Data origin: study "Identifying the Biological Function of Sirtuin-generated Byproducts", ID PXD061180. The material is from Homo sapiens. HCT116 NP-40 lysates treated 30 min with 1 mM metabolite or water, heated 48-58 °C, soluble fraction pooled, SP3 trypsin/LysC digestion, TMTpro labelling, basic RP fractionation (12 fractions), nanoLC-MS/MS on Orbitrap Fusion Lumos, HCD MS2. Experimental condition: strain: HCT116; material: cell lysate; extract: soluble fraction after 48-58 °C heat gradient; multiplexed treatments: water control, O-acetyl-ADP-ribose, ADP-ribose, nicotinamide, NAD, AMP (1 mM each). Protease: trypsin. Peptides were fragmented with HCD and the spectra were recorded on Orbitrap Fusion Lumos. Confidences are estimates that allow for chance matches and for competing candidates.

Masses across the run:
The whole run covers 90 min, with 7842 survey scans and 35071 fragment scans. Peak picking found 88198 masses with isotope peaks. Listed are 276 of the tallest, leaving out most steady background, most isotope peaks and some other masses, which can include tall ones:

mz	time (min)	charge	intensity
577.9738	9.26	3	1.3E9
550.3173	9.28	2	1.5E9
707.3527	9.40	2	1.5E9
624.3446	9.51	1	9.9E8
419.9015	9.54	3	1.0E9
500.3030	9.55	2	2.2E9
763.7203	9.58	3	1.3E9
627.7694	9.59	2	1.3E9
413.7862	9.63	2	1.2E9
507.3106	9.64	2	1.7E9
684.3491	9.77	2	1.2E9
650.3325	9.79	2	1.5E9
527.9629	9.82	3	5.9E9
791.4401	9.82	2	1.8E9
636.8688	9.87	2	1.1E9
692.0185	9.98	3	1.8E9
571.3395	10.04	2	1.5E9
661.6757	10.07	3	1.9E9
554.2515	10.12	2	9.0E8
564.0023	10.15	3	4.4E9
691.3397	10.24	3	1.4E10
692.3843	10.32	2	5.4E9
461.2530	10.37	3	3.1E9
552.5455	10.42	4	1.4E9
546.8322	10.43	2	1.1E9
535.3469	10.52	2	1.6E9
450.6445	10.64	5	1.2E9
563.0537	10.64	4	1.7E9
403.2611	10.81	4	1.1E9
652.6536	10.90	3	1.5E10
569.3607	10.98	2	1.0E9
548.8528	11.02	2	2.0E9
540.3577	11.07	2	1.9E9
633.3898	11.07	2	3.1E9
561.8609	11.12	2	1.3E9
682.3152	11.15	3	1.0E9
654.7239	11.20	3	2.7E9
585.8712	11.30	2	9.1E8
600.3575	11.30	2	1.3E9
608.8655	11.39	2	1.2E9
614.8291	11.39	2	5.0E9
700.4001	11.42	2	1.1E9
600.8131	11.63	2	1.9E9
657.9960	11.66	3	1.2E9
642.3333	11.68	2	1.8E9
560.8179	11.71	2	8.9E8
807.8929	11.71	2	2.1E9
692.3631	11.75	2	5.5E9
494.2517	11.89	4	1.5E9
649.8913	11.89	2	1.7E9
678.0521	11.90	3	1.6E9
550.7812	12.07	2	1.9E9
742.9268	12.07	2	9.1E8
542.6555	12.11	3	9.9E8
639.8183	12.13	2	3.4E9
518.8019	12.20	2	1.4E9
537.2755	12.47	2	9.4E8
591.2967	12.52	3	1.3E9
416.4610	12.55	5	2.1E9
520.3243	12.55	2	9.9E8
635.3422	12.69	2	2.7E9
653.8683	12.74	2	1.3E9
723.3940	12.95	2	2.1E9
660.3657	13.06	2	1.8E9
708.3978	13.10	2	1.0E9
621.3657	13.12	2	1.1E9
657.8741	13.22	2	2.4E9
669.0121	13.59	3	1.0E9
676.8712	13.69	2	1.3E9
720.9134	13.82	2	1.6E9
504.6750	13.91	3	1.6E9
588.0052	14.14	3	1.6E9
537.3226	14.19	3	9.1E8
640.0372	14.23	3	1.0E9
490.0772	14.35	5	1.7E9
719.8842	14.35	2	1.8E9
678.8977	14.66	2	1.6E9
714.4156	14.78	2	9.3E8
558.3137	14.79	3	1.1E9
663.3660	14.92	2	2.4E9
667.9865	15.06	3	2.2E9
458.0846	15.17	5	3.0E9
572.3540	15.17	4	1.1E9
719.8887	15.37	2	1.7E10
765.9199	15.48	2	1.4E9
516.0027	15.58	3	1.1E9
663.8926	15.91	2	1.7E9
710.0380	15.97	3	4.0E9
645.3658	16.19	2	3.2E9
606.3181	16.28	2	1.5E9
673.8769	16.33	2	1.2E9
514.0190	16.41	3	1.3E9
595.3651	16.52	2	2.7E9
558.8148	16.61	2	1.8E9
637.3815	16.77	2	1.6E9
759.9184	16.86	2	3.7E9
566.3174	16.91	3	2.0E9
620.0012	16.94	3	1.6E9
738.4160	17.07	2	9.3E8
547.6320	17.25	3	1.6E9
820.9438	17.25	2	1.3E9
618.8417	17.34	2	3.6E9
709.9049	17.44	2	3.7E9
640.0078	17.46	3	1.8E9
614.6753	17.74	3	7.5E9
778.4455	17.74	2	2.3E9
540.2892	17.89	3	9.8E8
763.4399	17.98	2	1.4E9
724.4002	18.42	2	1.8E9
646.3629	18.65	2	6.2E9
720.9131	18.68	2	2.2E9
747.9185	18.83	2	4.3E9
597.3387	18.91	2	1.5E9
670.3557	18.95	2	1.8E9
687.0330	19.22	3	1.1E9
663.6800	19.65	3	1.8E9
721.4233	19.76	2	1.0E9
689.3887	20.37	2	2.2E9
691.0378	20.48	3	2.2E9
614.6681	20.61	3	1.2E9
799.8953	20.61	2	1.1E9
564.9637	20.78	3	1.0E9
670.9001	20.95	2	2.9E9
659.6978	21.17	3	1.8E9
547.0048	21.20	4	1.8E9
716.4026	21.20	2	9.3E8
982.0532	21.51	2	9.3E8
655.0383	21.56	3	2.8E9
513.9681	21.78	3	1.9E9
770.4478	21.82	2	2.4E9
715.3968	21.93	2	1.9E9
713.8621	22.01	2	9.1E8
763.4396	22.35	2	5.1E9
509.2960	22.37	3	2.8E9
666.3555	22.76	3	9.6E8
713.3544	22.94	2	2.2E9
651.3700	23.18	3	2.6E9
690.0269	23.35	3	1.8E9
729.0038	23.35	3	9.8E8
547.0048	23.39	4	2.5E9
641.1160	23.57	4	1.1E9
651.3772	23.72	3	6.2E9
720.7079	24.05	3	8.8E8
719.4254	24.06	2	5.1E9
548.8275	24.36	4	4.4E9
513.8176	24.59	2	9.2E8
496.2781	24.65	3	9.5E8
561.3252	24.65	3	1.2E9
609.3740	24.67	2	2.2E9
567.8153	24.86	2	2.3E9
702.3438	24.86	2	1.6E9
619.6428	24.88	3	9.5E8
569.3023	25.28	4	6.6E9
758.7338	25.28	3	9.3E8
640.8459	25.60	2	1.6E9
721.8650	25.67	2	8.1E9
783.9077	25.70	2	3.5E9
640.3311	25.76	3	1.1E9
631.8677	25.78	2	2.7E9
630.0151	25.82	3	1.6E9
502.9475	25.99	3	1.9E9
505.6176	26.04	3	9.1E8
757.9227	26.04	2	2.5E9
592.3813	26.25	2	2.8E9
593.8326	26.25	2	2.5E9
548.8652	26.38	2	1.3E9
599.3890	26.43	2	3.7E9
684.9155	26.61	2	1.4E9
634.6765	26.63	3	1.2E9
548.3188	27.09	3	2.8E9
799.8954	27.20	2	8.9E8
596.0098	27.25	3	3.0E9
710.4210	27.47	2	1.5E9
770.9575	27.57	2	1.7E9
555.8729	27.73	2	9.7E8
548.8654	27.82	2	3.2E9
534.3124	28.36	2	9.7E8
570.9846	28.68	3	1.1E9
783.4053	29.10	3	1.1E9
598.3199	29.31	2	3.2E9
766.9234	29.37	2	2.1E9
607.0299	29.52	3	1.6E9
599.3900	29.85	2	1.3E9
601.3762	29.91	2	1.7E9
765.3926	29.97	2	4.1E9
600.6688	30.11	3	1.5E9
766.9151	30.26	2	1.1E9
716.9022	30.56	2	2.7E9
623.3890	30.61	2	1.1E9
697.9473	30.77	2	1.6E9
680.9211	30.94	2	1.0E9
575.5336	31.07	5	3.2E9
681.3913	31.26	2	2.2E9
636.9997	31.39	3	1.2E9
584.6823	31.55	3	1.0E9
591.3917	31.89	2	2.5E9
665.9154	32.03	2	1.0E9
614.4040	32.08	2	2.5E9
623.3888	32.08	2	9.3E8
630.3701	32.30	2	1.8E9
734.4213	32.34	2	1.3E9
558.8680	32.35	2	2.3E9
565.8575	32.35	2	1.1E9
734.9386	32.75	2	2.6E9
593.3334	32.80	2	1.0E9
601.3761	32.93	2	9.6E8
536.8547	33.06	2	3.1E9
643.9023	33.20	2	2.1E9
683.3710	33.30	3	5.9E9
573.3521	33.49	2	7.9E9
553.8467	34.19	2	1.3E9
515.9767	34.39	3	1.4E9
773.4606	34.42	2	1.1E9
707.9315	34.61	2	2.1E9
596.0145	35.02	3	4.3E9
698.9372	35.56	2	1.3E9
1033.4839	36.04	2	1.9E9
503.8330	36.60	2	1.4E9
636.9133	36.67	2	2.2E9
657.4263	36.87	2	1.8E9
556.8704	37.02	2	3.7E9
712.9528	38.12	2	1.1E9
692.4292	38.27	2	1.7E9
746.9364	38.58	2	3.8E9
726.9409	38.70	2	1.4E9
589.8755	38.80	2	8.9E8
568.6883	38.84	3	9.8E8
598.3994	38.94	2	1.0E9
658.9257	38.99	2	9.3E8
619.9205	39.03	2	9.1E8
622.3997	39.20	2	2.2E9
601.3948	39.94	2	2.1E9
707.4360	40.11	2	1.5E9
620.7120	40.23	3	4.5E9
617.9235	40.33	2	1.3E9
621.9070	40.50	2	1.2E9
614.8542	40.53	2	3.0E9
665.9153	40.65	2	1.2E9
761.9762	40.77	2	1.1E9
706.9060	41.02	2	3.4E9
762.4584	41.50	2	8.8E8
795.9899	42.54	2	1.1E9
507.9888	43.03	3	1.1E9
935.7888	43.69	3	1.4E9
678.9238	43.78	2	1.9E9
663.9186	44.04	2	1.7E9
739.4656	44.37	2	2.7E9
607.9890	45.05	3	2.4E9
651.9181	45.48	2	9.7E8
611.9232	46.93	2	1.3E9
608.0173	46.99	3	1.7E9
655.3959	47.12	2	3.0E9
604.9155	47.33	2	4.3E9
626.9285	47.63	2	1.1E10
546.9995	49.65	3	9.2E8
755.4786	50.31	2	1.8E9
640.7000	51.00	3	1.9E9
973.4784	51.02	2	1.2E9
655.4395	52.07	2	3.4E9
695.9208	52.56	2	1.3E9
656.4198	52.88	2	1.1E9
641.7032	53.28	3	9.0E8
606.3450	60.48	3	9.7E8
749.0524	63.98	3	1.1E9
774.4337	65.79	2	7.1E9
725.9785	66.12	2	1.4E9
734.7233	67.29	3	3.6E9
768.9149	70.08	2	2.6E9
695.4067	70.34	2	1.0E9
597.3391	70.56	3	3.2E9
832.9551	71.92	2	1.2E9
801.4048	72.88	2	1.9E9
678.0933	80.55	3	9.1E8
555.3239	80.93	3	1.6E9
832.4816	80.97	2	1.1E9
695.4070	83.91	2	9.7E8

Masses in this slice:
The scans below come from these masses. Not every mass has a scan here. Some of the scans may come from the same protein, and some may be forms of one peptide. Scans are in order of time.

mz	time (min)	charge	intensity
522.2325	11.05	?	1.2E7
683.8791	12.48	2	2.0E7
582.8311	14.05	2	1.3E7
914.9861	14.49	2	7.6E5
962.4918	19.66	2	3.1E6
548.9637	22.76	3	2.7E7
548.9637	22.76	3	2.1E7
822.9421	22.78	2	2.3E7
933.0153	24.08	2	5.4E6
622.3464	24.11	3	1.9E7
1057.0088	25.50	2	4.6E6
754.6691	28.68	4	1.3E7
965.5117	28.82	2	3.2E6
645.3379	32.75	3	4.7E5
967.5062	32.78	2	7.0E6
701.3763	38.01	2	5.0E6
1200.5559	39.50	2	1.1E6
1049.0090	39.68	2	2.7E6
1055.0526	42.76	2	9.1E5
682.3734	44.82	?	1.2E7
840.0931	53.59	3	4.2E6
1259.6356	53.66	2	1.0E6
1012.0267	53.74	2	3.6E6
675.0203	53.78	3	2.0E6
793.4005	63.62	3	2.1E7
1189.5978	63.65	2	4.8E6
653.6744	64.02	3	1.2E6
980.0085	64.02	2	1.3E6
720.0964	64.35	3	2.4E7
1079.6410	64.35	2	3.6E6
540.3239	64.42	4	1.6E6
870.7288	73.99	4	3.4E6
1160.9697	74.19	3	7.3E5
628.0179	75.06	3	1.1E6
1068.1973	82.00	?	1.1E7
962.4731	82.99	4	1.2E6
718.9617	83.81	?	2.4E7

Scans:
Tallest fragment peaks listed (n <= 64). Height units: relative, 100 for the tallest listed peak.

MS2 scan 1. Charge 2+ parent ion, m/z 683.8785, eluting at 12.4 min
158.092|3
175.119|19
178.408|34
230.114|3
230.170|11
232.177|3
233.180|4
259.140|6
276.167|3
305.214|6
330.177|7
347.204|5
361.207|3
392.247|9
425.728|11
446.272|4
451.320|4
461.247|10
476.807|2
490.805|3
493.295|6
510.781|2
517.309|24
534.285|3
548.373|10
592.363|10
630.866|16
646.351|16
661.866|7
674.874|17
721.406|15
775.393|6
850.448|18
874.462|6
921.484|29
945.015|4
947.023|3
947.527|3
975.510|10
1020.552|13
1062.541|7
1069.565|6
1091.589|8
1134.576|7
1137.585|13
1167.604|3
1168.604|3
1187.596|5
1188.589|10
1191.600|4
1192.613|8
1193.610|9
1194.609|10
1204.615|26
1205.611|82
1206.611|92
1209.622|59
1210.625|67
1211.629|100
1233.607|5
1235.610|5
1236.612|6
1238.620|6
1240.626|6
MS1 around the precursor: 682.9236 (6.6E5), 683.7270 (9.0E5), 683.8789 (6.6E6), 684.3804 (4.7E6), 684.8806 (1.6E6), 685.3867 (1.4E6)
Fragment ions: 921.484: b6 | 517.309: y5 | 175.119: y1 | 850.448: b5 | 674.874: precursor-H2O^2 | 646.351: y6 | 721.406: b4 | 1020.552: b7 | 592.363: b3 | 975.510: y9 | 392.247: b1 | 1091.589: b8 | 330.177: y3-NH3 | 259.140: y2-NH3 | 874.462: y8 | 775.393: y7 | 305.214: intact tag | 493.295: b2 | 347.204: y3 | 446.272: y4 | 158.092: y1-NH3 | 276.167: y2
Match: (+304.21)-STVEEAVATR
Estimated confidence: 0.99
Source protein: Apoptotic chromatin condensation inducer in the nucleus (ACIN1, Q9UKV3)

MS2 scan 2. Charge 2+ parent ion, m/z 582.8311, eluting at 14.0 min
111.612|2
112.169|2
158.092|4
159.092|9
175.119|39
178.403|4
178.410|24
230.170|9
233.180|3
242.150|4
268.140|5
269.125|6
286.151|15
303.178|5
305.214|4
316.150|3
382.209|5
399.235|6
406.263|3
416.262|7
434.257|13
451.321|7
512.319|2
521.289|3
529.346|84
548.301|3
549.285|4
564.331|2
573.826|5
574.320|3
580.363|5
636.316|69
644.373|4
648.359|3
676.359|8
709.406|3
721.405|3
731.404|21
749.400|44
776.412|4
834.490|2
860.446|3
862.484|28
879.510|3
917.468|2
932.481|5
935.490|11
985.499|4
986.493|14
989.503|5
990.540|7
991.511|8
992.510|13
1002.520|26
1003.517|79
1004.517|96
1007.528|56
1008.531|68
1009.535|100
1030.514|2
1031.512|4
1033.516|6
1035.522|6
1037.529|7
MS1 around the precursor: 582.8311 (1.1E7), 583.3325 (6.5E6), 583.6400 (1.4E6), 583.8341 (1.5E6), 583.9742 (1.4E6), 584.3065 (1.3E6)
Fragment ions: 529.346: y4 | 636.316: b3 | 749.400: b4 | 175.119: y1 | 862.484: b5 | 731.404: y6 | 286.151: y2-NH3 | 434.257: b1 | 416.262: y3 | 990.540: b6 | 399.235: y3-NH3 | 303.178: y2 | 573.826: precursor-H2O^2 | 158.092: y1-NH3 | 305.214: intact tag | 644.373: y5 | 721.405: a4 | 574.320: precursor-NH3^2 | 521.289: b2 | 316.150: int. SDI | 406.263: a1 | 834.490: a5 | 512.319: y4-NH3
Match: (+304.21)-ESDILQR
Estimated confidence: 0.99
Source protein: Peripheral plasma membrane protein CASK (CASK, O14936)

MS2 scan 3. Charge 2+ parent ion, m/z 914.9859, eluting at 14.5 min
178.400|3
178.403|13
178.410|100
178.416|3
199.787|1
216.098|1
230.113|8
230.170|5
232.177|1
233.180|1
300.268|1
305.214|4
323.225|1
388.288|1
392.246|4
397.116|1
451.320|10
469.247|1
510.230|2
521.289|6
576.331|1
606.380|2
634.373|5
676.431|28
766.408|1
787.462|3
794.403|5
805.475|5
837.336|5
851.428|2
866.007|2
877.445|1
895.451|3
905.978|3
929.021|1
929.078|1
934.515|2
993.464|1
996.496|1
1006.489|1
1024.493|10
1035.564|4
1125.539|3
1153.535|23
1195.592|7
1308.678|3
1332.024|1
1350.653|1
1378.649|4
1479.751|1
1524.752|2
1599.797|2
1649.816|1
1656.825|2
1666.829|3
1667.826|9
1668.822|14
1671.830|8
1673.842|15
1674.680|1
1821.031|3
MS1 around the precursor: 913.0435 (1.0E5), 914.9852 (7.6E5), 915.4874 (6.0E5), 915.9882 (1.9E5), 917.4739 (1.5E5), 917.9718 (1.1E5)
Fragment ions: 676.431: y3 | 1153.535: b7 | 1024.493: b6 | 451.320: y1 | 1195.592: y7 | 521.289: b2 | 805.475: y4 | 634.373: b3 | 794.403: b4 | 392.246: b1 | 305.214: intact tag | 1035.564: y6 | 1378.649: b9 | 905.978: precursor-H2O^2 | 895.451: b5 | 1125.539: a7 | 787.462: y4-H2O | 1308.678: y8 | 606.380: a3 | 934.515: y5 | 1006.489: b6-H2O | 766.408: a4 | 877.445: b5-H2O | 996.496: a6 | 1350.653: a9
Match: (+304.21)-SEIC(+57.02)TEEPQK(+304.21)
Estimated confidence: 0.99
Source protein: Biorientation of chromosomes in cell division protein 1-like 1 (BOD1L1, Q8NFC6)

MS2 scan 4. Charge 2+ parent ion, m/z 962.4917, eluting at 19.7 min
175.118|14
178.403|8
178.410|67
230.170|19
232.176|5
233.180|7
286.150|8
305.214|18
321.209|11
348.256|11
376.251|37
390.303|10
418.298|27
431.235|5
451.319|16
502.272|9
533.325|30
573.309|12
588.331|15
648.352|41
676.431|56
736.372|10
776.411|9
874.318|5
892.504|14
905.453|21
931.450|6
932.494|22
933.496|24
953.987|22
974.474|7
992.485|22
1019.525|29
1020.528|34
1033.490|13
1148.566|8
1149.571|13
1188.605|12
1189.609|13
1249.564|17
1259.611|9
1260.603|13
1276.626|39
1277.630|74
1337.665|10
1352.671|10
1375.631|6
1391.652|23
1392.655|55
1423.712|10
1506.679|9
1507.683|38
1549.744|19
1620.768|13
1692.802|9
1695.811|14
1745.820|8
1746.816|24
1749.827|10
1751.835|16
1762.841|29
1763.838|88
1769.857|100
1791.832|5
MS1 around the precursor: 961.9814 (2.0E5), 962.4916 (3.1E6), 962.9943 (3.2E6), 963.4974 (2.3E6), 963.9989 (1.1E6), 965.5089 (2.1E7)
Fragment ions: 648.352: b3 | 1276.626: y11 | 1020.528: y9 13C | 533.325: b2 | 1019.525: y9 | 418.298: b1 | 933.496: y8 13C | 1391.652: y12 | 992.485: b6 | 932.494: y8 | 905.453: b5 | 305.214: intact tag | 175.118: y1 | 1189.609: b8 13C | 573.309: y5 | 1188.605: b8 | 390.303: a1 | 736.372: y6 | 502.272: y4 | 1506.679: y13 | 776.411: b4 | 1148.566: y10 | 286.150: y2-NH3 | 974.474: b6-H2O | 431.235: y3
Match: (+304.21)-LDDQESPVYAAQQR
Estimated confidence: 0.99
Source protein: Paired amphipathic helix protein Sin3a (SIN3A, Q96ST3)

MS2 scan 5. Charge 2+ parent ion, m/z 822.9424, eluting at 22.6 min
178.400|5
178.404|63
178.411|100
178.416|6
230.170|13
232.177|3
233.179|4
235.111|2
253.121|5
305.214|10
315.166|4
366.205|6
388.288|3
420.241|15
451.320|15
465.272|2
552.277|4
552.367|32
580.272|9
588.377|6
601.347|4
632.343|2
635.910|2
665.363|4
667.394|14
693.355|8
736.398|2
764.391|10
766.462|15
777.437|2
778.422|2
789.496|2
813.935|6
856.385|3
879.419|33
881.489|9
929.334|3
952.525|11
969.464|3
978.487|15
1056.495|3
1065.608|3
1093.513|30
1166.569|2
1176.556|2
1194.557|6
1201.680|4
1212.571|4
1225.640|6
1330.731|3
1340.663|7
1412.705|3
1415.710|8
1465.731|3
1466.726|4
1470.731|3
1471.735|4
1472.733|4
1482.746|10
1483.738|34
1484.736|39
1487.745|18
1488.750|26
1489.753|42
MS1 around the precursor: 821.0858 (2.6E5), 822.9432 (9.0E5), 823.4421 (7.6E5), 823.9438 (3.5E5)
Fragment ions: 879.419: b5 | 552.367: y2 | 1093.513: b7 | 978.487: b6 | 420.241: b1 | 451.320: y1 | 766.462: y4 | 667.394: y3 | 952.525: y6 | 305.214: intact tag | 764.391: b4 | 881.489: y5 | 580.272: b2 | 693.355: b3 | 813.935: precursor-H2O^2 | 1225.640: y8 | 1194.557: b8 | 665.363: a3 | 552.277: a2 | 1065.608: y7 | 1166.569: a8 | 736.398: a4 | 1176.556: b8-H2O
Match: (+304.21)-DC(+57.02)LADVDTK(+304.21)
Estimated confidence: 0.99
Source protein: Biorientation of chromosomes in cell division protein 1-like 1 (BOD1L1, Q8NFC6) (or a close relative)

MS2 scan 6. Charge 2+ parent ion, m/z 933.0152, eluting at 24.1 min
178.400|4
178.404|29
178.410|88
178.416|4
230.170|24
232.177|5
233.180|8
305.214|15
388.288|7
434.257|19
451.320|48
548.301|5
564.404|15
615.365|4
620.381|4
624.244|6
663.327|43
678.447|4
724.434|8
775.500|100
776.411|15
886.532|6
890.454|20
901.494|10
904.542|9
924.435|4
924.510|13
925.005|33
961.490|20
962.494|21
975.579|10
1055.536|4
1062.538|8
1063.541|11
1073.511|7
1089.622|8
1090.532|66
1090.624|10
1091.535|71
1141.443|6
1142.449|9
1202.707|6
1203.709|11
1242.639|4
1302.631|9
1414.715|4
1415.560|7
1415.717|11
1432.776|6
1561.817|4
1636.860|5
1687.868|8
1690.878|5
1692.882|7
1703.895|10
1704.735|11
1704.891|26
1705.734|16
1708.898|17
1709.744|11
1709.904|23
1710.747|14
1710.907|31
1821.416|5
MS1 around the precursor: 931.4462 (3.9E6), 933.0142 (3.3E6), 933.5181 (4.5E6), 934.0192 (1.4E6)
Fragment ions: 775.500: y4 | 1091.535: b7 13C | 1090.532: b7 | 451.320: y1 | 663.327: b3 | 962.494: b6 13C | 961.490: b6 | 890.454: b5 | 434.257: b1 | 776.411: b4 | 564.404: y2 | 305.214: intact tag | 924.510: precursor-NH3^2 | 1063.541: a7 13C | 975.579: y6 | 904.542: y5 | 1062.538: a7 | 1089.622: y7 | 1073.511: b7-NH3 | 886.532: y5-H2O | 1202.707: y8 | 548.301: b2 | 678.447: y3 | 1414.715: b10
Match: (+304.21)-ENDLNAEPNLK(+304.21)
Estimated confidence: 0.99
Source protein: Biorientation of chromosomes in cell division protein 1-like 1 (BOD1L1, Q8NFC6)

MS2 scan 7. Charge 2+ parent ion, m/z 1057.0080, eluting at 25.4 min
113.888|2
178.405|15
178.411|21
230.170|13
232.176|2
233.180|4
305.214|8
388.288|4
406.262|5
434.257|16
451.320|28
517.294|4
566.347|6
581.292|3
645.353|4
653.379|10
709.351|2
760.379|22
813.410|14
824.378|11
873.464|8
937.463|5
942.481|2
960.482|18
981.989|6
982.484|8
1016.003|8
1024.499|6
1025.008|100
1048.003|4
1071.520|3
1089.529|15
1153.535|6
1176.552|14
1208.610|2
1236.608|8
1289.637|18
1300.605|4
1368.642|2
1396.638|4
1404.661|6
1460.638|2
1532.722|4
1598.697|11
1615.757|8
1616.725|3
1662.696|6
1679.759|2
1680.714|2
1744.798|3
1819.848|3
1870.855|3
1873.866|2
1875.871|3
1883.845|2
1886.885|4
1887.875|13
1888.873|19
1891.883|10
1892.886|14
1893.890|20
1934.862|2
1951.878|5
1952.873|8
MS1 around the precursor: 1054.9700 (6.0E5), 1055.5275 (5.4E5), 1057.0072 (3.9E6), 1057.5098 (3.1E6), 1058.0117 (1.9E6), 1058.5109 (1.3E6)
Fragment ions: 1025.008: precursor-CH4SO^2 | 451.320: y1 | 760.379: b4-CH4SO | 1289.637: y8 | 960.482: y5 | 434.257: b1 | 1089.529: y6 | 813.410: y4 | 1176.552: y7 | 824.378: b4 | 1598.697: b11-CH4SO | 653.379: y3 | 873.464: b5-CH4SO | 305.214: intact tag | 1236.608: b8-CH4SO | 1615.757: y11-CH4SO | 566.347: y2 | 1404.661: y9 | 1153.535: b7 | 1024.499: b6 | 1662.696: b11 | 406.262: a1 | 937.463: b5 | 517.294: b2-CH4SO | 1396.638: b9-CH4SO | 1048.003: precursor-H2O^2 | 645.353: b3-CH4SO | 1300.605: b8 | 1532.722: y10 | 1071.520: y6-H2O | 581.292: b2 | 1460.638: b9 | 1679.759: y11 | 709.351: b3
Match: (+304.21)-EM(+15.99)QDLSEFC(+57.02)SDK(+304.21)
Estimated confidence: 0.99
Source protein: PAT complex subunit CCDC47 (CCDC47, Q96A33)

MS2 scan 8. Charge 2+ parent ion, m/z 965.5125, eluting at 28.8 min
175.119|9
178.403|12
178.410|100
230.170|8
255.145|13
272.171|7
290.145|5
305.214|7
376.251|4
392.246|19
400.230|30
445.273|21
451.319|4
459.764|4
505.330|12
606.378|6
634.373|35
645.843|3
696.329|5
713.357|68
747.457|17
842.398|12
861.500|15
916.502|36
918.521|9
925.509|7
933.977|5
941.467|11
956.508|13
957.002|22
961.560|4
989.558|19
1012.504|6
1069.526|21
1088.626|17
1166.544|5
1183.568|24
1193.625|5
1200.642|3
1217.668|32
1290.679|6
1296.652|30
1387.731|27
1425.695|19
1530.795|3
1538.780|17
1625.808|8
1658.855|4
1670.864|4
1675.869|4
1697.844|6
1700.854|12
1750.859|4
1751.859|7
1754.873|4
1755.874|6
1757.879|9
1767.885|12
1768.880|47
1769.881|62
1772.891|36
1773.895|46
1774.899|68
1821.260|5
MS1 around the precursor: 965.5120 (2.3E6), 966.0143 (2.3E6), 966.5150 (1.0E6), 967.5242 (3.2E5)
Fragment ions: 713.357: y7 | 634.373: b3 | 1217.668: b9 | 1296.652: y13 | 400.230: y4 | 1183.568: y12 | 957.002: precursor-NH3^2 | 1069.526: y11 | 989.558: b7 | 392.246: b1 | 1425.695: y14 | 1088.626: b8 | 747.457: b4 | 1538.780: y15 | 861.500: b5 | 255.145: y2-NH3 | 956.508: precursor-H2O^2 | 505.330: b2 | 842.398: y8 | 941.467: y9 | 175.119: y1 | 918.521: b6 | 305.214: intact tag | 272.171: y2 | 606.378: a3 | 1012.504: y10 | 1166.544: y12-NH3 | 696.329: y7-NH3 | 961.560: a7 | 1658.855: b14 | 1200.642: b9-NH3 | 1530.795: b12
Match: (+304.21)-SLELNGAVEPSEGAPR
Estimated confidence: 0.99
Source protein: Striatin-4 (STRN4, Q9NRL3)

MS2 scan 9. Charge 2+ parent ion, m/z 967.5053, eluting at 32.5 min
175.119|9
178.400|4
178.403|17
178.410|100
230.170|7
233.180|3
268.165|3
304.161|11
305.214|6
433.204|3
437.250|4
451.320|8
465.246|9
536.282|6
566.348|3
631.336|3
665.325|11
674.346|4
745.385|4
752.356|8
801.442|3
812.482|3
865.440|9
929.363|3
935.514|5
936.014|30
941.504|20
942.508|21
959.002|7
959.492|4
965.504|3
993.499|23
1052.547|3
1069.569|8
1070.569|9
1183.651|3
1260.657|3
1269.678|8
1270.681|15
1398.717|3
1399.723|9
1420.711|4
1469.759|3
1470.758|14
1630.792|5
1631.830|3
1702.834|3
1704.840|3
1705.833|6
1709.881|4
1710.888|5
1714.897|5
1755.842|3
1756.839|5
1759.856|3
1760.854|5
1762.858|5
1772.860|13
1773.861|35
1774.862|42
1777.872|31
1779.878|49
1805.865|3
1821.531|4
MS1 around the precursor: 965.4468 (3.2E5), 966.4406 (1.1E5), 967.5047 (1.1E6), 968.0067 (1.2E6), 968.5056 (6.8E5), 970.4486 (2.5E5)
Fragment ions: 993.499: b6 | 942.508: y9 13C | 941.504: y9 | 665.325: b3 | 304.161: y2 | 175.119: y1 | 865.440: b5 | 1070.569: y10 13C | 465.246: b1 | 1269.678: y12 | 752.356: b4 | 1069.569: y10 | 305.214: intact tag | 536.282: b2 | 437.250: a1 | 745.385: y7 | 674.346: y6 | 1398.717: y13 | 1469.759: y14 | 965.504: a6 | 433.204: y3 | 268.165: int. PVA | 1260.657: b9
Match: (+304.21)-C(+57.02)AESLQPVAAAVEER
Estimated confidence: 0.99
Source protein: Biorientation of chromosomes in cell division protein 1-like 1 (BOD1L1, Q8NFC6)

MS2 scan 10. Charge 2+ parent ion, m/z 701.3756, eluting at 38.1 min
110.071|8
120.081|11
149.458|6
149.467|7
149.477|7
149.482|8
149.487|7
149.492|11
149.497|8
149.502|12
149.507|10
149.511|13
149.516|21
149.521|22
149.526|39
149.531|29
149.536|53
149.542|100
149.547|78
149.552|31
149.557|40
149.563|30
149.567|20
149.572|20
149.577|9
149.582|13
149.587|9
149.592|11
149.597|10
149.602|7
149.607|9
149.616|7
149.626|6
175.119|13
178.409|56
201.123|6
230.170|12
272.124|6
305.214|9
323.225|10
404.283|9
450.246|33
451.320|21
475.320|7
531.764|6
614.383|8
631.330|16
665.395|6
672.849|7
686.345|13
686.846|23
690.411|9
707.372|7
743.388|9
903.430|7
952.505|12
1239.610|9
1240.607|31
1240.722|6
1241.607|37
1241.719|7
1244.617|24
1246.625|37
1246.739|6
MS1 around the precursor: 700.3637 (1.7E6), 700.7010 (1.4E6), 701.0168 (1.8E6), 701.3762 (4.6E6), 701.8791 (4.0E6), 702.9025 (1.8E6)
Fragment ions: 450.246: y3 | 175.119: y1 | 952.505: b6 | 120.081: Imm-F | 690.411: b4 | 305.214: intact tag
Match: (+304.21)-SQGLFDQFR
Estimated confidence: 0.90
Source protein: Biorientation of chromosomes in cell division protein 1-like 1 (BOD1L1, Q8NFC6)

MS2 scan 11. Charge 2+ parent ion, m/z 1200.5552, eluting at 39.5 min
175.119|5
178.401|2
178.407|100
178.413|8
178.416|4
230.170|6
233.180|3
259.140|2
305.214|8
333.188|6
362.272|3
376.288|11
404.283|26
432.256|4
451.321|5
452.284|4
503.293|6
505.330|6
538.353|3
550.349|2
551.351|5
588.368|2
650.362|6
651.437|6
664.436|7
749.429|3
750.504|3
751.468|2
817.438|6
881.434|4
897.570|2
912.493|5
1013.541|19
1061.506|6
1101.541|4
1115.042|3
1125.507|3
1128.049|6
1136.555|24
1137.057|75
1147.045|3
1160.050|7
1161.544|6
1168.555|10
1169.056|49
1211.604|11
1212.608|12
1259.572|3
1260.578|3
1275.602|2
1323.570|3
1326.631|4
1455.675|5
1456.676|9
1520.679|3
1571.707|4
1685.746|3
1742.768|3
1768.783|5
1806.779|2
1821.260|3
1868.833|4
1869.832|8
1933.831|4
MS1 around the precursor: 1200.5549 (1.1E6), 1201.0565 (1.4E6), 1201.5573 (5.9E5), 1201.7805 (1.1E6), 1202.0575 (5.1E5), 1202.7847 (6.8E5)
Fragment ions: 404.283: b1 | 1013.541: y9 | 1212.608: y11-CH4SO 13C | 376.288: a1 | 1211.604: y11-CH4SO | 1168.555: precursor-CH4SO^2 | 1456.676: y13-CH4SO 13C | 305.214: intact tag | 817.438: b5-CH4SO | 333.188: y3 | 650.362: y6 | 503.293: y5 | 505.330: b2 | 1061.506: b7-CH4SO | 1455.675: y13-CH4SO | 175.119: y1 | 912.493: y8 | 1326.631: y12-CH4SO | 881.434: b5 | 432.256: y4 | 1125.507: b7 | 1323.570: b9-CH4SO | 749.429: y7 | 1275.602: y11 | 588.368: b3-CH4SO | 259.140: y2-NH3
Match: (+304.21)-VTM(+15.99)NDEDM(+15.99)DTYVFAVGTR
Estimated confidence: 0.99
Source protein: PAT complex subunit CCDC47 (CCDC47, Q96A33)

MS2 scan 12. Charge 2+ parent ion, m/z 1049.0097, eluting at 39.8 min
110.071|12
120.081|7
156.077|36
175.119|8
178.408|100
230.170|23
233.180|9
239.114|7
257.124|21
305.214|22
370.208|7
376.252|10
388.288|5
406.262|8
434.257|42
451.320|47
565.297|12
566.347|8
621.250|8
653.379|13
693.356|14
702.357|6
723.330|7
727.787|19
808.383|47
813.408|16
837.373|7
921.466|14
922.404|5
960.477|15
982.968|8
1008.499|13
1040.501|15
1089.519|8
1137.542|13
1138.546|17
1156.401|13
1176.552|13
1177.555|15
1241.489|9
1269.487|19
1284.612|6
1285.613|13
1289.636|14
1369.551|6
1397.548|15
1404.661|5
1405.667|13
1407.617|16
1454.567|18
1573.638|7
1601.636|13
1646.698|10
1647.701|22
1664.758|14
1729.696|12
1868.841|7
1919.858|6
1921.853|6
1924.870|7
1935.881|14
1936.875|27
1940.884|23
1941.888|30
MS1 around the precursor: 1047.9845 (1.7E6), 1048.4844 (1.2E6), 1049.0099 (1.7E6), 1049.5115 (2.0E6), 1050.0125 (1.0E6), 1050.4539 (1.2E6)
Relative to scan 7, this peptide measures about 16.00 Da lighter. Recurring here: that scan's y2, y3, y4, y5, y6, y7, y8 and y9. Moved by the same mass: scan 7's b2 to 565.297, b3 to 693.356, b4 to 808.383, b5 to 921.466, b6 to 1008.499.
Fragment ions: 808.383: b4 | 451.320: y1 | 434.257: b1 | 305.214: intact tag | 1138.546: b7 13C | 813.408: y4 | 1177.555: y7 13C | 960.477: y5 | 1040.501: precursor-NH3^2 | 693.356: b3 | 921.466: b5 | 1289.636: y8 | 653.379: y3 | 1137.542: b7 | 1008.499: b6 | 1176.552: y7 | 565.297: b2 | 1646.698: b11 | 1089.519: y6 | 566.347: y2 | 406.262: a1 | 120.081: Imm-F | 1284.612: b8 | 1404.661: y9
Match: (+304.21)-EMQDLSEFC(+57.02)SDK(+304.21)
Estimated confidence: 0.99
Source protein: PAT complex subunit CCDC47 (CCDC47, Q96A33)

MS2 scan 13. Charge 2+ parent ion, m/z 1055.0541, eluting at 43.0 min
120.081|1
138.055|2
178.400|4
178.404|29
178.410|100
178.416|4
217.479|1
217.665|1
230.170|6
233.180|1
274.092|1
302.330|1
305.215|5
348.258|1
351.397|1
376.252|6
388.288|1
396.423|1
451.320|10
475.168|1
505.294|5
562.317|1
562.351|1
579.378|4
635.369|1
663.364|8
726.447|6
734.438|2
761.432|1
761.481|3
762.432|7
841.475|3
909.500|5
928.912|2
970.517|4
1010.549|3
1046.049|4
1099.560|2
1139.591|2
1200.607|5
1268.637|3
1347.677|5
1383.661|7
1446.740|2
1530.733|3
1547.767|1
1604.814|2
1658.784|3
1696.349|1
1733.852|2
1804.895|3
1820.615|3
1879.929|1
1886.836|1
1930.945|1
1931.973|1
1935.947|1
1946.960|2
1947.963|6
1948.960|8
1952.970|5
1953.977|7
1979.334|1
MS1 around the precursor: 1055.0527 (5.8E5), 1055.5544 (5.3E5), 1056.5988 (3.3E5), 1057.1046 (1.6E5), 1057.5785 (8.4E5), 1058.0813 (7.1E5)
Fragment ions: 451.320: y1 | 663.364: b4 | 1383.661: b10 | 762.432: b5 | 376.252: b1 | 726.447: y3 | 1200.607: y7 | 1347.677: y8 | 909.500: b6 | 305.215: intact tag | 505.294: b2 | 970.517: y5 | 579.378: y2 | 1046.049: precursor-H2O^2 | 1010.549: b7 | 1658.784: b12 | 841.475: y4 | 1530.733: b11 | 1268.637: b9 | 1139.591: b8 | 1604.814: y11 | 1099.560: y6 | 1733.852: y12 | 1446.740: y9 | 734.438: a5 | 348.258: a1 | 562.317: b3 | 120.081: Imm-F | 635.369: a4 | 562.351: y2-NH3 | 475.168: int. TEED
Match: (+304.21)-AEGTVFTEEDFQK(+304.21)
Estimated confidence: 0.99
Source protein: Active regulator of SIRT1 (RPS19BP1, Q86WX3)

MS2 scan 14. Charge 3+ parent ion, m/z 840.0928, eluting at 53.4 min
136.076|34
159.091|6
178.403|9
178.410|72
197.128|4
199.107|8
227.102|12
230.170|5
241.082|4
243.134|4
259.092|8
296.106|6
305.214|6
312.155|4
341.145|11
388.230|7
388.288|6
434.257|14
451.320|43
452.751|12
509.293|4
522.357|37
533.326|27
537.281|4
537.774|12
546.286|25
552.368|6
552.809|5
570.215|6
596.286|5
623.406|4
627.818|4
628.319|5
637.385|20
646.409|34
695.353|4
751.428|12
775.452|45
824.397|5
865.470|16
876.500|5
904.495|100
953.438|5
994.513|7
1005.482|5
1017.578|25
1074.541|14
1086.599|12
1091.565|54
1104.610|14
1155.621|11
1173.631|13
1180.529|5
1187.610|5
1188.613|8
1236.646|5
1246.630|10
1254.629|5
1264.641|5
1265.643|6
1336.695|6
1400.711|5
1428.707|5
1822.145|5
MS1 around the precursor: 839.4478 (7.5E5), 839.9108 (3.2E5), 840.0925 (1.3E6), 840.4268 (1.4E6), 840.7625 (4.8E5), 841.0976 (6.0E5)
Fragment ions: 904.495: b5 | 1091.565: y7 | 775.452: b4 | 451.320: y1 | 522.357: y2 | 646.409: b3 | 136.076: Imm-Y | 533.326: b2 | 546.286: y7^2 | 1017.578: b6 | 637.385: y3 | 865.470: y5 | 434.257: b1 | 1104.610: b7 | 1074.541: y7-NH3 | 751.428: y4 | 537.774: y7-NH3^2 | 1086.599: b7-H2O | 227.102: int. PE | 341.145: int. PEN | 1246.630: b8-H2O | 259.092: int. EE | 199.107: int. PE-CO | 994.513: y6 | 570.215: int. PENND | 1265.643: b8 13C | 305.214: intact tag | 1254.629: y8 | 628.319: y8^2 13C | 1236.646: a8 | 876.500: a5 | 1264.641: b8 | 627.818: y8^2 | 241.082: int. EE-H2O | 537.281: y7-H2O^2 | 243.134: int. LE
Match: (+304.21)-EVLEEISC(+57.02)YPENNDAK(+304.21)
Estimated confidence: 0.99
Source protein: Peripheral plasma membrane protein CASK (CASK, O14936)

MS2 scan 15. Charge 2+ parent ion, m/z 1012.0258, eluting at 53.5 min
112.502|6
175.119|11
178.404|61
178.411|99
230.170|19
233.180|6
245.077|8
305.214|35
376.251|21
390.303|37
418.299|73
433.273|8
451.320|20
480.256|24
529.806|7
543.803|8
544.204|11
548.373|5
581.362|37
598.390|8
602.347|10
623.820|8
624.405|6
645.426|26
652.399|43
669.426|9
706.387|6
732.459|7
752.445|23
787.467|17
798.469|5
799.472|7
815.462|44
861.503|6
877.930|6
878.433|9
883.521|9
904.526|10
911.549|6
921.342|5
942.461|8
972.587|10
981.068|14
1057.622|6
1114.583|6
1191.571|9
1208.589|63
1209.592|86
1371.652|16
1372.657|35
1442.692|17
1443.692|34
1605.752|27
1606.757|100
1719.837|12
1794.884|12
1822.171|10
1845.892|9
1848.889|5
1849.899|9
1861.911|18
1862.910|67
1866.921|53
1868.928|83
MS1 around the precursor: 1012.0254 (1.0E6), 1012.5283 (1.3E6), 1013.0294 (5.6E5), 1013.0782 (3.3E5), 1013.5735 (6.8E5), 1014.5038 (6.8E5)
Fragment ions: 1209.592: y11 13C | 418.299: b1 | 1208.589: y11 | 815.462: b4 | 652.399: b3 | 581.362: b2 | 390.303: a1 | 305.214: intact tag | 1605.752: y14 | 480.256: y4 | 1442.692: y13 | 787.467: a4 | 1371.652: y12 | 175.119: y1 | 1191.571: y11-NH3 | 624.405: a3
Match: (+304.21)-IYAYPSNITSETGFR
Estimated confidence: 0.90
Source protein: Transmembrane protein 192 (TMEM192, Q8IY95)

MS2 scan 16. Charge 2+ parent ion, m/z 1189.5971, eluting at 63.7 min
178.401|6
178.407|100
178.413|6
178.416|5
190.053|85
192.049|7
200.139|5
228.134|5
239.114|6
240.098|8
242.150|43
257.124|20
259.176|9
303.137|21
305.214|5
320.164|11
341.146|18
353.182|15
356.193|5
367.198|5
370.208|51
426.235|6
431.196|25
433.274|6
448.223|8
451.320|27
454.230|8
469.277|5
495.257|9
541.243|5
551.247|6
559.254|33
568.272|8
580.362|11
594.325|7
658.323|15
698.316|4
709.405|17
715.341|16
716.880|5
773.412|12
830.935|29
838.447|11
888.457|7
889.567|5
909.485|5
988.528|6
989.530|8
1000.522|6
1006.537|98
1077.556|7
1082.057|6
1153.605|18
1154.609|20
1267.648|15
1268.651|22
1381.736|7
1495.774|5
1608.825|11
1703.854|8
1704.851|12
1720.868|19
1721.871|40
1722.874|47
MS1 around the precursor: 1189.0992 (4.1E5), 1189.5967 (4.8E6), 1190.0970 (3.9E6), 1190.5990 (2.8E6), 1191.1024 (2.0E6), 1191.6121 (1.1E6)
Fragment ions: 1006.537: y6 | 190.053: b1 | 370.208: int. LQQ | 1722.874: y12 13C2 | 1721.871: y12 13C | 559.254: b4 | 451.320: y1 | 431.196: b3 | 1268.651: y8 13C | 303.137: b2 | 1154.609: y7 13C | 1720.868: y12 | 341.146: int. PEN | 1153.605: y7 | 709.405: y3 | 715.341: int. PENINF | 658.323: b5 | 1267.648: y8 | 1704.851: y12-NH3 13C | 838.447: y4 | 580.362: y2 | 495.257: b4-CH4SO | 1703.854: y12-NH3 | 989.530: y6-H2O 13C | 568.272: int. PENIN | 454.230: int. QVPE | 594.325: b5-CH4SO | 988.528: y6-H2O | 469.277: int. LQQV | 305.214: intact tag | 909.485: y5 | 367.198: b3-CH4SO | 356.193: int. QQV | 541.243: b4-H2O
Match: (+42.01)-M(+15.99)LQQVPENINFPAEEEK(+304.21)
Estimated confidence: 0.99
Source protein: Isoleucine--tRNA ligase, cytoplasmic (IARS1, P41252)

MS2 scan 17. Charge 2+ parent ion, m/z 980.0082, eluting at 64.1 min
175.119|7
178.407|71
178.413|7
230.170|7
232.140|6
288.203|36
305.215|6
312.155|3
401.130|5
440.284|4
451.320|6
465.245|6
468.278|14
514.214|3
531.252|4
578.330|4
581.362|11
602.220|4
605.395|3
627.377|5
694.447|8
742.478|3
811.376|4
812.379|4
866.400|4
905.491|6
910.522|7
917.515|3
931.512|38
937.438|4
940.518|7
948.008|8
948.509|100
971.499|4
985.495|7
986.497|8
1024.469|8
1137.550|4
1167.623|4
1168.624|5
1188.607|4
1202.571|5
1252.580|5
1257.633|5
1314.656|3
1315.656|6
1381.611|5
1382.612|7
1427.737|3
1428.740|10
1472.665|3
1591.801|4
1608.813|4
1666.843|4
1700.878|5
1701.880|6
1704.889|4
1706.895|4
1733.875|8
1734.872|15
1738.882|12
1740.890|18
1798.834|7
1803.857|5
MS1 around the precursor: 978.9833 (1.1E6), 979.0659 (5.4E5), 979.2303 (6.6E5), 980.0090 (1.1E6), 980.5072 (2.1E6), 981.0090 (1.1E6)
Fragment ions: 288.203: y2 | 468.278: b1 | 581.362: b2 | 694.447: b3 | 948.008: precursor-CH4SO^2 | 986.497: y8-CH4SO 13C | 985.495: y8-CH4SO | 175.119: y1 | 910.522: b5 | 305.215: intact tag | 1168.624: b7 13C | 1167.623: b7 | 440.284: a1 | 971.499: precursor-NH3^2 | 1314.656: y11-CH4SO | 1427.737: b9
Match: (+304.21)-YLLTDEQIM(+15.99)EDLR
Estimated confidence: 0.99
Source protein: Sin3 histone deacetylase corepressor complex component SDS3 (SUDS3, Q9H7L9)

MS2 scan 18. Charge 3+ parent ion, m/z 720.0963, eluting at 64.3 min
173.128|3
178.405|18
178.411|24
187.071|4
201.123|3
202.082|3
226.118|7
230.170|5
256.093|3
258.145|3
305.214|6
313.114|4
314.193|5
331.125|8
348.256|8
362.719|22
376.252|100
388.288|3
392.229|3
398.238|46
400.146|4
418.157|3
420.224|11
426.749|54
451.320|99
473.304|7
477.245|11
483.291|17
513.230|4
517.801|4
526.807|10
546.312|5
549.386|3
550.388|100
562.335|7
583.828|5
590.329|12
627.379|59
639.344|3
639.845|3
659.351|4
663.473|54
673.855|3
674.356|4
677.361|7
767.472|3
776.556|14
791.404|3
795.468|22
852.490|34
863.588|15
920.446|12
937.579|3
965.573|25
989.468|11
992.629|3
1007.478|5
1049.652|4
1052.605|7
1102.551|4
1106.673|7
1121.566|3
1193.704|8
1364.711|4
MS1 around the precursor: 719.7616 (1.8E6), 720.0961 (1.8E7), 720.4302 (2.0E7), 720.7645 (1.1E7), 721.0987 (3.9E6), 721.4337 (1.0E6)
Fragment ions: 376.252: b1 | 550.388: y2 | 451.320: y1 | 627.379: b4 | 663.473: y3 | 852.490: b7 | 965.573: b8 | 795.468: b6 | 863.588: y5 | 776.556: y4 | 477.245: int. PPGPAG | 420.224: int. PPGPA | 331.125: int. SGGE | 1193.704: y9 | 348.256: a1 | 473.304: b2 | 1052.605: b9 | 1106.673: y8 | 226.118: int. GPA | 305.214: intact tag | 1049.652: y7 | 1364.711: b13-H2O | 187.071: int. GE | 201.123: int. LS | 173.128: int. LS-CO | 258.145: int. GLS | 937.579: a8 | 992.629: y6 | 202.082: int. SGG | 767.472: a6
Match: (+304.21)-APPGPAGLSGGESLLVK(+304.21)
Estimated confidence: 0.99
Source protein: Striatin-4 (STRN4, Q9NRL3)

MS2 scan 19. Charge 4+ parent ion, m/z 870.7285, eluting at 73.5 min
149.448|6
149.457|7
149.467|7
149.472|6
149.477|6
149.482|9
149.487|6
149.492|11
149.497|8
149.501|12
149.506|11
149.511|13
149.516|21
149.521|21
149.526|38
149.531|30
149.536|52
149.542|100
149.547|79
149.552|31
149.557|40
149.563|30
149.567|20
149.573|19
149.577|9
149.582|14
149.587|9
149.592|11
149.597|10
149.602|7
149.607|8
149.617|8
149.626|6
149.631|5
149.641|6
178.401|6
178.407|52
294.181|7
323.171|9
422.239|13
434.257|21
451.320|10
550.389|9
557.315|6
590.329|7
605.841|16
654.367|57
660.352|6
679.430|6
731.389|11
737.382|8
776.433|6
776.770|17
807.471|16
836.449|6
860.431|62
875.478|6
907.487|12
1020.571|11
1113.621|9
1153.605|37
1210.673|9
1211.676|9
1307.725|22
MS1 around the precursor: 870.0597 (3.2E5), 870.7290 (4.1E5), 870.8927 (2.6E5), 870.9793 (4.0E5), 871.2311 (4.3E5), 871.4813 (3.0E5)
Fragment ions: 860.431: b5 | 654.367: y9^2 | 1153.605: b8 | 1307.725: y9 | 434.257: b1 | 605.841: y8^2 | 422.239: int. VPPQ | 731.389: b4 | 451.320: y1 | 1211.676: y8 13C | 1210.673: y8 | 550.389: y2 | 1113.621: y7 | 323.171: int. PPQ | 294.181: int. PPV | 660.352: b3 | 679.430: y3 | 776.433: y19^3 | 557.315: y7^2
Match: (+304.21)-EPEAEPPVPPQVSVEVALPPPAEHEVK(+304.21)
Estimated confidence: 0.90
Source protein: Apoptotic chromatin condensation inducer in the nucleus (ACIN1, Q9UKV3)

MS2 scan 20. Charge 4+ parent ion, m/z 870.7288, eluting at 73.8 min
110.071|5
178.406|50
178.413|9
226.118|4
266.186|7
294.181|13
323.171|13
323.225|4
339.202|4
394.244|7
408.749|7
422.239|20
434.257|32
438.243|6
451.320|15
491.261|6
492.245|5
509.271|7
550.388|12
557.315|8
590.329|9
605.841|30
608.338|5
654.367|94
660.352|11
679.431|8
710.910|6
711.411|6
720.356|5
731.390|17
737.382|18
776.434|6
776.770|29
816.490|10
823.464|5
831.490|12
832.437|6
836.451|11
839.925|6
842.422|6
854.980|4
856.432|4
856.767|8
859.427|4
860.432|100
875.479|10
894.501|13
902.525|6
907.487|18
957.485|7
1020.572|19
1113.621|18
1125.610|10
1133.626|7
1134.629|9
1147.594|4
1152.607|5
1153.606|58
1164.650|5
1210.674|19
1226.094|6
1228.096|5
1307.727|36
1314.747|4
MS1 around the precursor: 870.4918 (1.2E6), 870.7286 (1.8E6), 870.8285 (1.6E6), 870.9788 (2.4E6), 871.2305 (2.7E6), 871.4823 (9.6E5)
The same precursor as scan 19 and at about the same time. The peaks in common include scan 19's y3, y7, y7^2, y8, y8^2, y9, y9^2 and y19^3.
Fragment ions: 860.432: b5 | 654.367: y9^2 | 1153.606: b8 | 1307.727: y9 | 434.257: b1 | 605.841: y8^2 | 422.239: int. VPPQ | 1210.674: y8 | 1113.621: y7 | 731.390: b4 | 451.320: y1 | 323.171: int. PPQ | 294.181: int. PPV | 550.388: y2 | 660.352: b3 | 816.490: y4 | 1125.610: a8 | 679.431: y3 | 557.315: y7^2 | 408.749: y4^2 | 509.271: int. PPQVS | 957.485: b6 | 832.437: a5 | 711.411: y10^2 13C | 710.910: y10^2 | 776.434: y19^3 | 842.422: b5-H2O | 492.245: int. PPPAE | 608.338: int. PPQVSV | 110.071: Imm-H | 226.118: int. PQ
Match: (+304.21)-EPEAEPPVPPQVSVEVALPPPAEHEVK(+304.21)
Estimated confidence: 0.99
Source protein: Apoptotic chromatin condensation inducer in the nucleus (ACIN1, Q9UKV3)

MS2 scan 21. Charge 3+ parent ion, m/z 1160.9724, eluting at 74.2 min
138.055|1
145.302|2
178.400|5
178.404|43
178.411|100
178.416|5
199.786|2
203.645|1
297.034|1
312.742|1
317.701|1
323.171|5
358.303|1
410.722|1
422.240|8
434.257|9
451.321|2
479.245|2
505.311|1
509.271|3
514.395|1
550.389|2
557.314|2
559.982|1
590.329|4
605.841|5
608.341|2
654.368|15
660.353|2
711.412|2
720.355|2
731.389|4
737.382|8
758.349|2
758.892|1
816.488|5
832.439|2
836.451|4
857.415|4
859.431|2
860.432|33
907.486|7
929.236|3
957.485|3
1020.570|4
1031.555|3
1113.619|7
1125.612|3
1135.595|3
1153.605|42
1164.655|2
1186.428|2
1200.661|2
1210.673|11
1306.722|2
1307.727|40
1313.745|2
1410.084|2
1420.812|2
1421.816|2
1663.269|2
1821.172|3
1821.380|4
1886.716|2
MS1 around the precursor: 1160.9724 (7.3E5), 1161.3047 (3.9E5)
Fragment ions: 1153.605: b8 | 1307.727: y9 | 860.432: b5 | 654.368: y9^2 | 1210.673: y8 | 434.257: b1 | 422.240: int. VPPQ | 1113.619: y7 | 323.171: int. PPQ | 816.488: y4 | 605.841: y8^2 | 731.389: b4 | 957.485: b6 | 1125.612: a8 | 509.271: int. PPQVS | 1135.595: b8-H2O | 451.321: y1 | 1421.816: y10 13C | 550.389: y2 | 660.353: b3 | 608.341: int. PPQVSV | 557.314: y7^2 | 1420.812: y10 | 832.439: a5
Match: (+304.21)-EPEAEPPVPPQVSVEVALPPPAEHEVK(+304.21) with an M+1 precursor
Estimated confidence: 0.98
Source protein: Apoptotic chromatin condensation inducer in the nucleus (ACIN1, Q9UKV3)

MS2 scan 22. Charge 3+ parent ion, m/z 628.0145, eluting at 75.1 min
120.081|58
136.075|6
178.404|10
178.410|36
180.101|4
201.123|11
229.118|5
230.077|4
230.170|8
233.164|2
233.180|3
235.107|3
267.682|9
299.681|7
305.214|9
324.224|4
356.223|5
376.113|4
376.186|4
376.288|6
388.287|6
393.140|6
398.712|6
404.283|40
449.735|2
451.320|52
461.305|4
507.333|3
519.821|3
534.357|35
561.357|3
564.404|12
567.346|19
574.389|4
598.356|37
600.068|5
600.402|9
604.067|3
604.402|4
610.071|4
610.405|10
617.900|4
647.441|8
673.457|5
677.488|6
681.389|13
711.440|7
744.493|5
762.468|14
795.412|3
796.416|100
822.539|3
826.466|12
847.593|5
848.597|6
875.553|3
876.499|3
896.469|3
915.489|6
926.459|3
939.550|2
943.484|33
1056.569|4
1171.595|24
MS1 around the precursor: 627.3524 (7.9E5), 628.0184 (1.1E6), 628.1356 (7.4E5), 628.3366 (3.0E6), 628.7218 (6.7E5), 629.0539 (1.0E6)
Fragment ions: 796.416: b4 | 120.081: Imm-F | 451.320: y1 | 404.283: b1 | 598.356: y2 | 534.357: y2-CH4SO | 943.484: b5 | 1171.595: b7 | 567.346: b2 | 762.468: y4-CH4SO | 681.389: b3 | 826.466: y4 | 201.123: int. LD-CO | 305.214: intact tag | 267.682: y2-CH4SO^2 | 647.441: y3-CH4SO | 299.681: y2^2 | 711.440: y3 | 915.489: a5 | 393.140: int. YND | 376.288: a1 | 136.075: Imm-Y | 356.223: y3^2 | 229.118: int. LD | 230.077: int. ND | 324.224: y3-CH4SO^2 | 1056.569: b6 | 376.186: int. DFL | 875.553: y5-CH4SO | 926.459: b5-NH3 | 939.550: y5
Match: (+304.21)-VYNDFLDIM(+15.99)K(+304.21)
Estimated confidence: 0.99
Source protein: Paired amphipathic helix protein Sin3a (SIN3A, Q96ST3)

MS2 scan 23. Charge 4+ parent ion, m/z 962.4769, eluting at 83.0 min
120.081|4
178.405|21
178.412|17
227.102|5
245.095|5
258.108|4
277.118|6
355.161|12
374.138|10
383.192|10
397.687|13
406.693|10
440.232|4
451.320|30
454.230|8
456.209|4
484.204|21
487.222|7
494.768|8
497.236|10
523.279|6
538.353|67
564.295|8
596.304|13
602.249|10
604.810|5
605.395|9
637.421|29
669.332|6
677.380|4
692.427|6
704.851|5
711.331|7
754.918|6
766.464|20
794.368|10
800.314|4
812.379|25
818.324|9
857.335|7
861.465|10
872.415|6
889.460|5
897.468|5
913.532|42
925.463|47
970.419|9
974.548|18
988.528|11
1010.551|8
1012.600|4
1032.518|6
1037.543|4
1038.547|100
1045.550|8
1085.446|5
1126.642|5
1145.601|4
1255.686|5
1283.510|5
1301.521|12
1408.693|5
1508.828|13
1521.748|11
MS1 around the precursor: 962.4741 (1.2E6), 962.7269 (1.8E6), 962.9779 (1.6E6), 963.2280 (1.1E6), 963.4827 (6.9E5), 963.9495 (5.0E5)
Fragment ions: 1038.547: b7 | 538.353: y2 | 925.463: b6 | 913.532: y5 | 451.320: y1 | 637.421: y3 | 812.379: b5 | 484.204: int. PEQE | 766.464: y4 | 974.548: b7-CH4SO | 1508.828: y11 | 596.304: int. PGVENV | 355.161: int. PEQ | 1521.748: b11 | 602.249: int. PM(+15.99)EID | 861.465: b6-CH4SO | 383.192: int. EPGV | 794.368: b5-H2O | 497.236: int. PGVEN | 374.138: int. EPM(+15.99) | 564.295: b3 | 1010.551: a7 | 711.331: b4 | 487.222: int. PM(+15.99)EI | 754.918: y11^2 | 1032.518: y16-H2O^2 | 277.118: int. FE | 1126.642: y7 | 897.468: a6 | 1255.686: y8 | 245.095: int. PM(+15.99) | 227.102: int. PE | 258.108: int. EQ | 120.081: Imm-F | 1012.600: y6
Match: (+304.21)-SGDM(+15.99)TLIPEQEPM(+15.99)EIDSEPGVENVFEVSK(+304.21)
Estimated confidence: 0.99
Source protein: Biorientation of chromosomes in cell division protein 1-like 1 (BOD1L1, Q8NFC6)

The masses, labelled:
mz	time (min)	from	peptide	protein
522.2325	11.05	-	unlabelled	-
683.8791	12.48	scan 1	(+304.21)-STVEEAVATR	ACIN1
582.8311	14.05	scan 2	(+304.21)-ESDILQR	CASK
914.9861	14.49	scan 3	(+304.21)-SEIC(+57.02)TEEPQK(+304.21)	BOD1L1
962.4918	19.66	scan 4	(+304.21)-LDDQESPVYAAQQR	SIN3A
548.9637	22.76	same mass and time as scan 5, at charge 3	(+304.21)-DC(+57.02)LADVDTK(+304.21)	BOD1L1 (or a close relative)
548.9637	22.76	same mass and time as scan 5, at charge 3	(+304.21)-DC(+57.02)LADVDTK(+304.21)	BOD1L1 (or a close relative)
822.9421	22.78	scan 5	(+304.21)-DC(+57.02)LADVDTK(+304.21)	BOD1L1 (or a close relative)
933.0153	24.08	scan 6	(+304.21)-ENDLNAEPNLK(+304.21)	BOD1L1
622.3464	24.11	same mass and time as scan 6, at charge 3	(+304.21)-ENDLNAEPNLK(+304.21)	BOD1L1
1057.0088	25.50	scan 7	(+304.21)-EM(+15.99)QDLSEFC(+57.02)SDK(+304.21)	CCDC47
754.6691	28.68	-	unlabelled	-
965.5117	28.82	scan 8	(+304.21)-SLELNGAVEPSEGAPR	STRN4
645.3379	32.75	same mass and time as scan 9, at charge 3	(+304.21)-C(+57.02)AESLQPVAAAVEER	BOD1L1
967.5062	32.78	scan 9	(+304.21)-C(+57.02)AESLQPVAAAVEER	BOD1L1
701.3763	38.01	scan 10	(+304.21)-SQGLFDQFR	BOD1L1
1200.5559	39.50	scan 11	(+304.21)-VTM(+15.99)NDEDM(+15.99)DTYVFAVGTR	CCDC47
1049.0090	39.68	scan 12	(+304.21)-EMQDLSEFC(+57.02)SDK(+304.21)	CCDC47
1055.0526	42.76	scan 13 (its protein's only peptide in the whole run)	(+304.21)-AEGTVFTEEDFQK(+304.21)	RPS19BP1 (rests on one peptide)
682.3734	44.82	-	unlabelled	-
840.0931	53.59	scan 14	(+304.21)-EVLEEISC(+57.02)YPENNDAK(+304.21)	CASK
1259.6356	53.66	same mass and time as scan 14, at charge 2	(+304.21)-EVLEEISC(+57.02)YPENNDAK(+304.21)	CASK
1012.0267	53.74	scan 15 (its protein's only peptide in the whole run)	(+304.21)-IYAYPSNITSETGFR	TMEM192 (rests on one peptide)
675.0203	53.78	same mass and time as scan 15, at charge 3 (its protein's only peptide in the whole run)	(+304.21)-IYAYPSNITSETGFR	TMEM192 (rests on one peptide)
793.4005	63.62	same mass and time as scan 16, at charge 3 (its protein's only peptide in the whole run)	(+42.01)-M(+15.99)LQQVPENINFPAEEEK(+304.21)	IARS1 (rests on one peptide)
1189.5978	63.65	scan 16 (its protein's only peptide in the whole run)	(+42.01)-M(+15.99)LQQVPENINFPAEEEK(+304.21)	IARS1 (rests on one peptide)
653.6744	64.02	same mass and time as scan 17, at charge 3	(+304.21)-YLLTDEQIM(+15.99)EDLR	SUDS3
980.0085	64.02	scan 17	(+304.21)-YLLTDEQIM(+15.99)EDLR	SUDS3
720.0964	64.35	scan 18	(+304.21)-APPGPAGLSGGESLLVK(+304.21)	STRN4
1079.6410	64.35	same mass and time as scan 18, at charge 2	(+304.21)-APPGPAGLSGGESLLVK(+304.21)	STRN4
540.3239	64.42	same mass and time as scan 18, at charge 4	(+304.21)-APPGPAGLSGGESLLVK(+304.21)	STRN4
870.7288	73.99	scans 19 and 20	(+304.21)-EPEAEPPVPPQVSVEVALPPPAEHEVK(+304.21)	ACIN1
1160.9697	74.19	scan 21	(+304.21)-EPEAEPPVPPQVSVEVALPPPAEHEVK(+304.21) with an M+1 precursor	ACIN1
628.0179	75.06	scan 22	(+304.21)-VYNDFLDIM(+15.99)K(+304.21)	SIN3A
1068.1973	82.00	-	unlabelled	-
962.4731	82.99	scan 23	(+304.21)-SGDM(+15.99)TLIPEQEPM(+15.99)EIDSEPGVENVFEVSK(+304.21)	BOD1L1
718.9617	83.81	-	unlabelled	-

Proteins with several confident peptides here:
- Scans 1, 19, 20 and 21: 2 peptides of Apoptotic chromatin condensation inducer in the nucleus (ACIN1, Q9UKV3). These scans cover residues 943-969 and 1057-1066 of its 1341 residues.
- Scans 2 and 14: 2 peptides of Peripheral plasma membrane protein CASK (CASK, O14936). These scans cover residues 411-426 and 878-884 of its 926 residues.
- Scans 3, 5, 6, 9, 10 and 23: 6 peptides of Biorientation of chromosomes in cell division protein 1-like 1 (BOD1L1, Q8NFC6). These scans cover residues 63-71, 73-81, 683-692, 1108-1136, 1413-1423 and 2164-2178 of its 3051 residues. 1 of the peptides could also come from a close relative.
- Scans 4 and 22: 2 peptides of Paired amphipathic helix protein Sin3a (SIN3A, Q96ST3). These scans cover residues 5-18 and 143-152 of its 1273 residues.
- Scans 7, 11 and 12: 2 peptides of PAT complex subunit CCDC47 (CCDC47, Q96A33). These scans cover residues 249-266 and 275-286 of its 483 residues.
- Scans 8 and 18: 2 peptides of Striatin-4 (STRN4, Q9NRL3). These scans cover residues 206-238 of its 753 residues.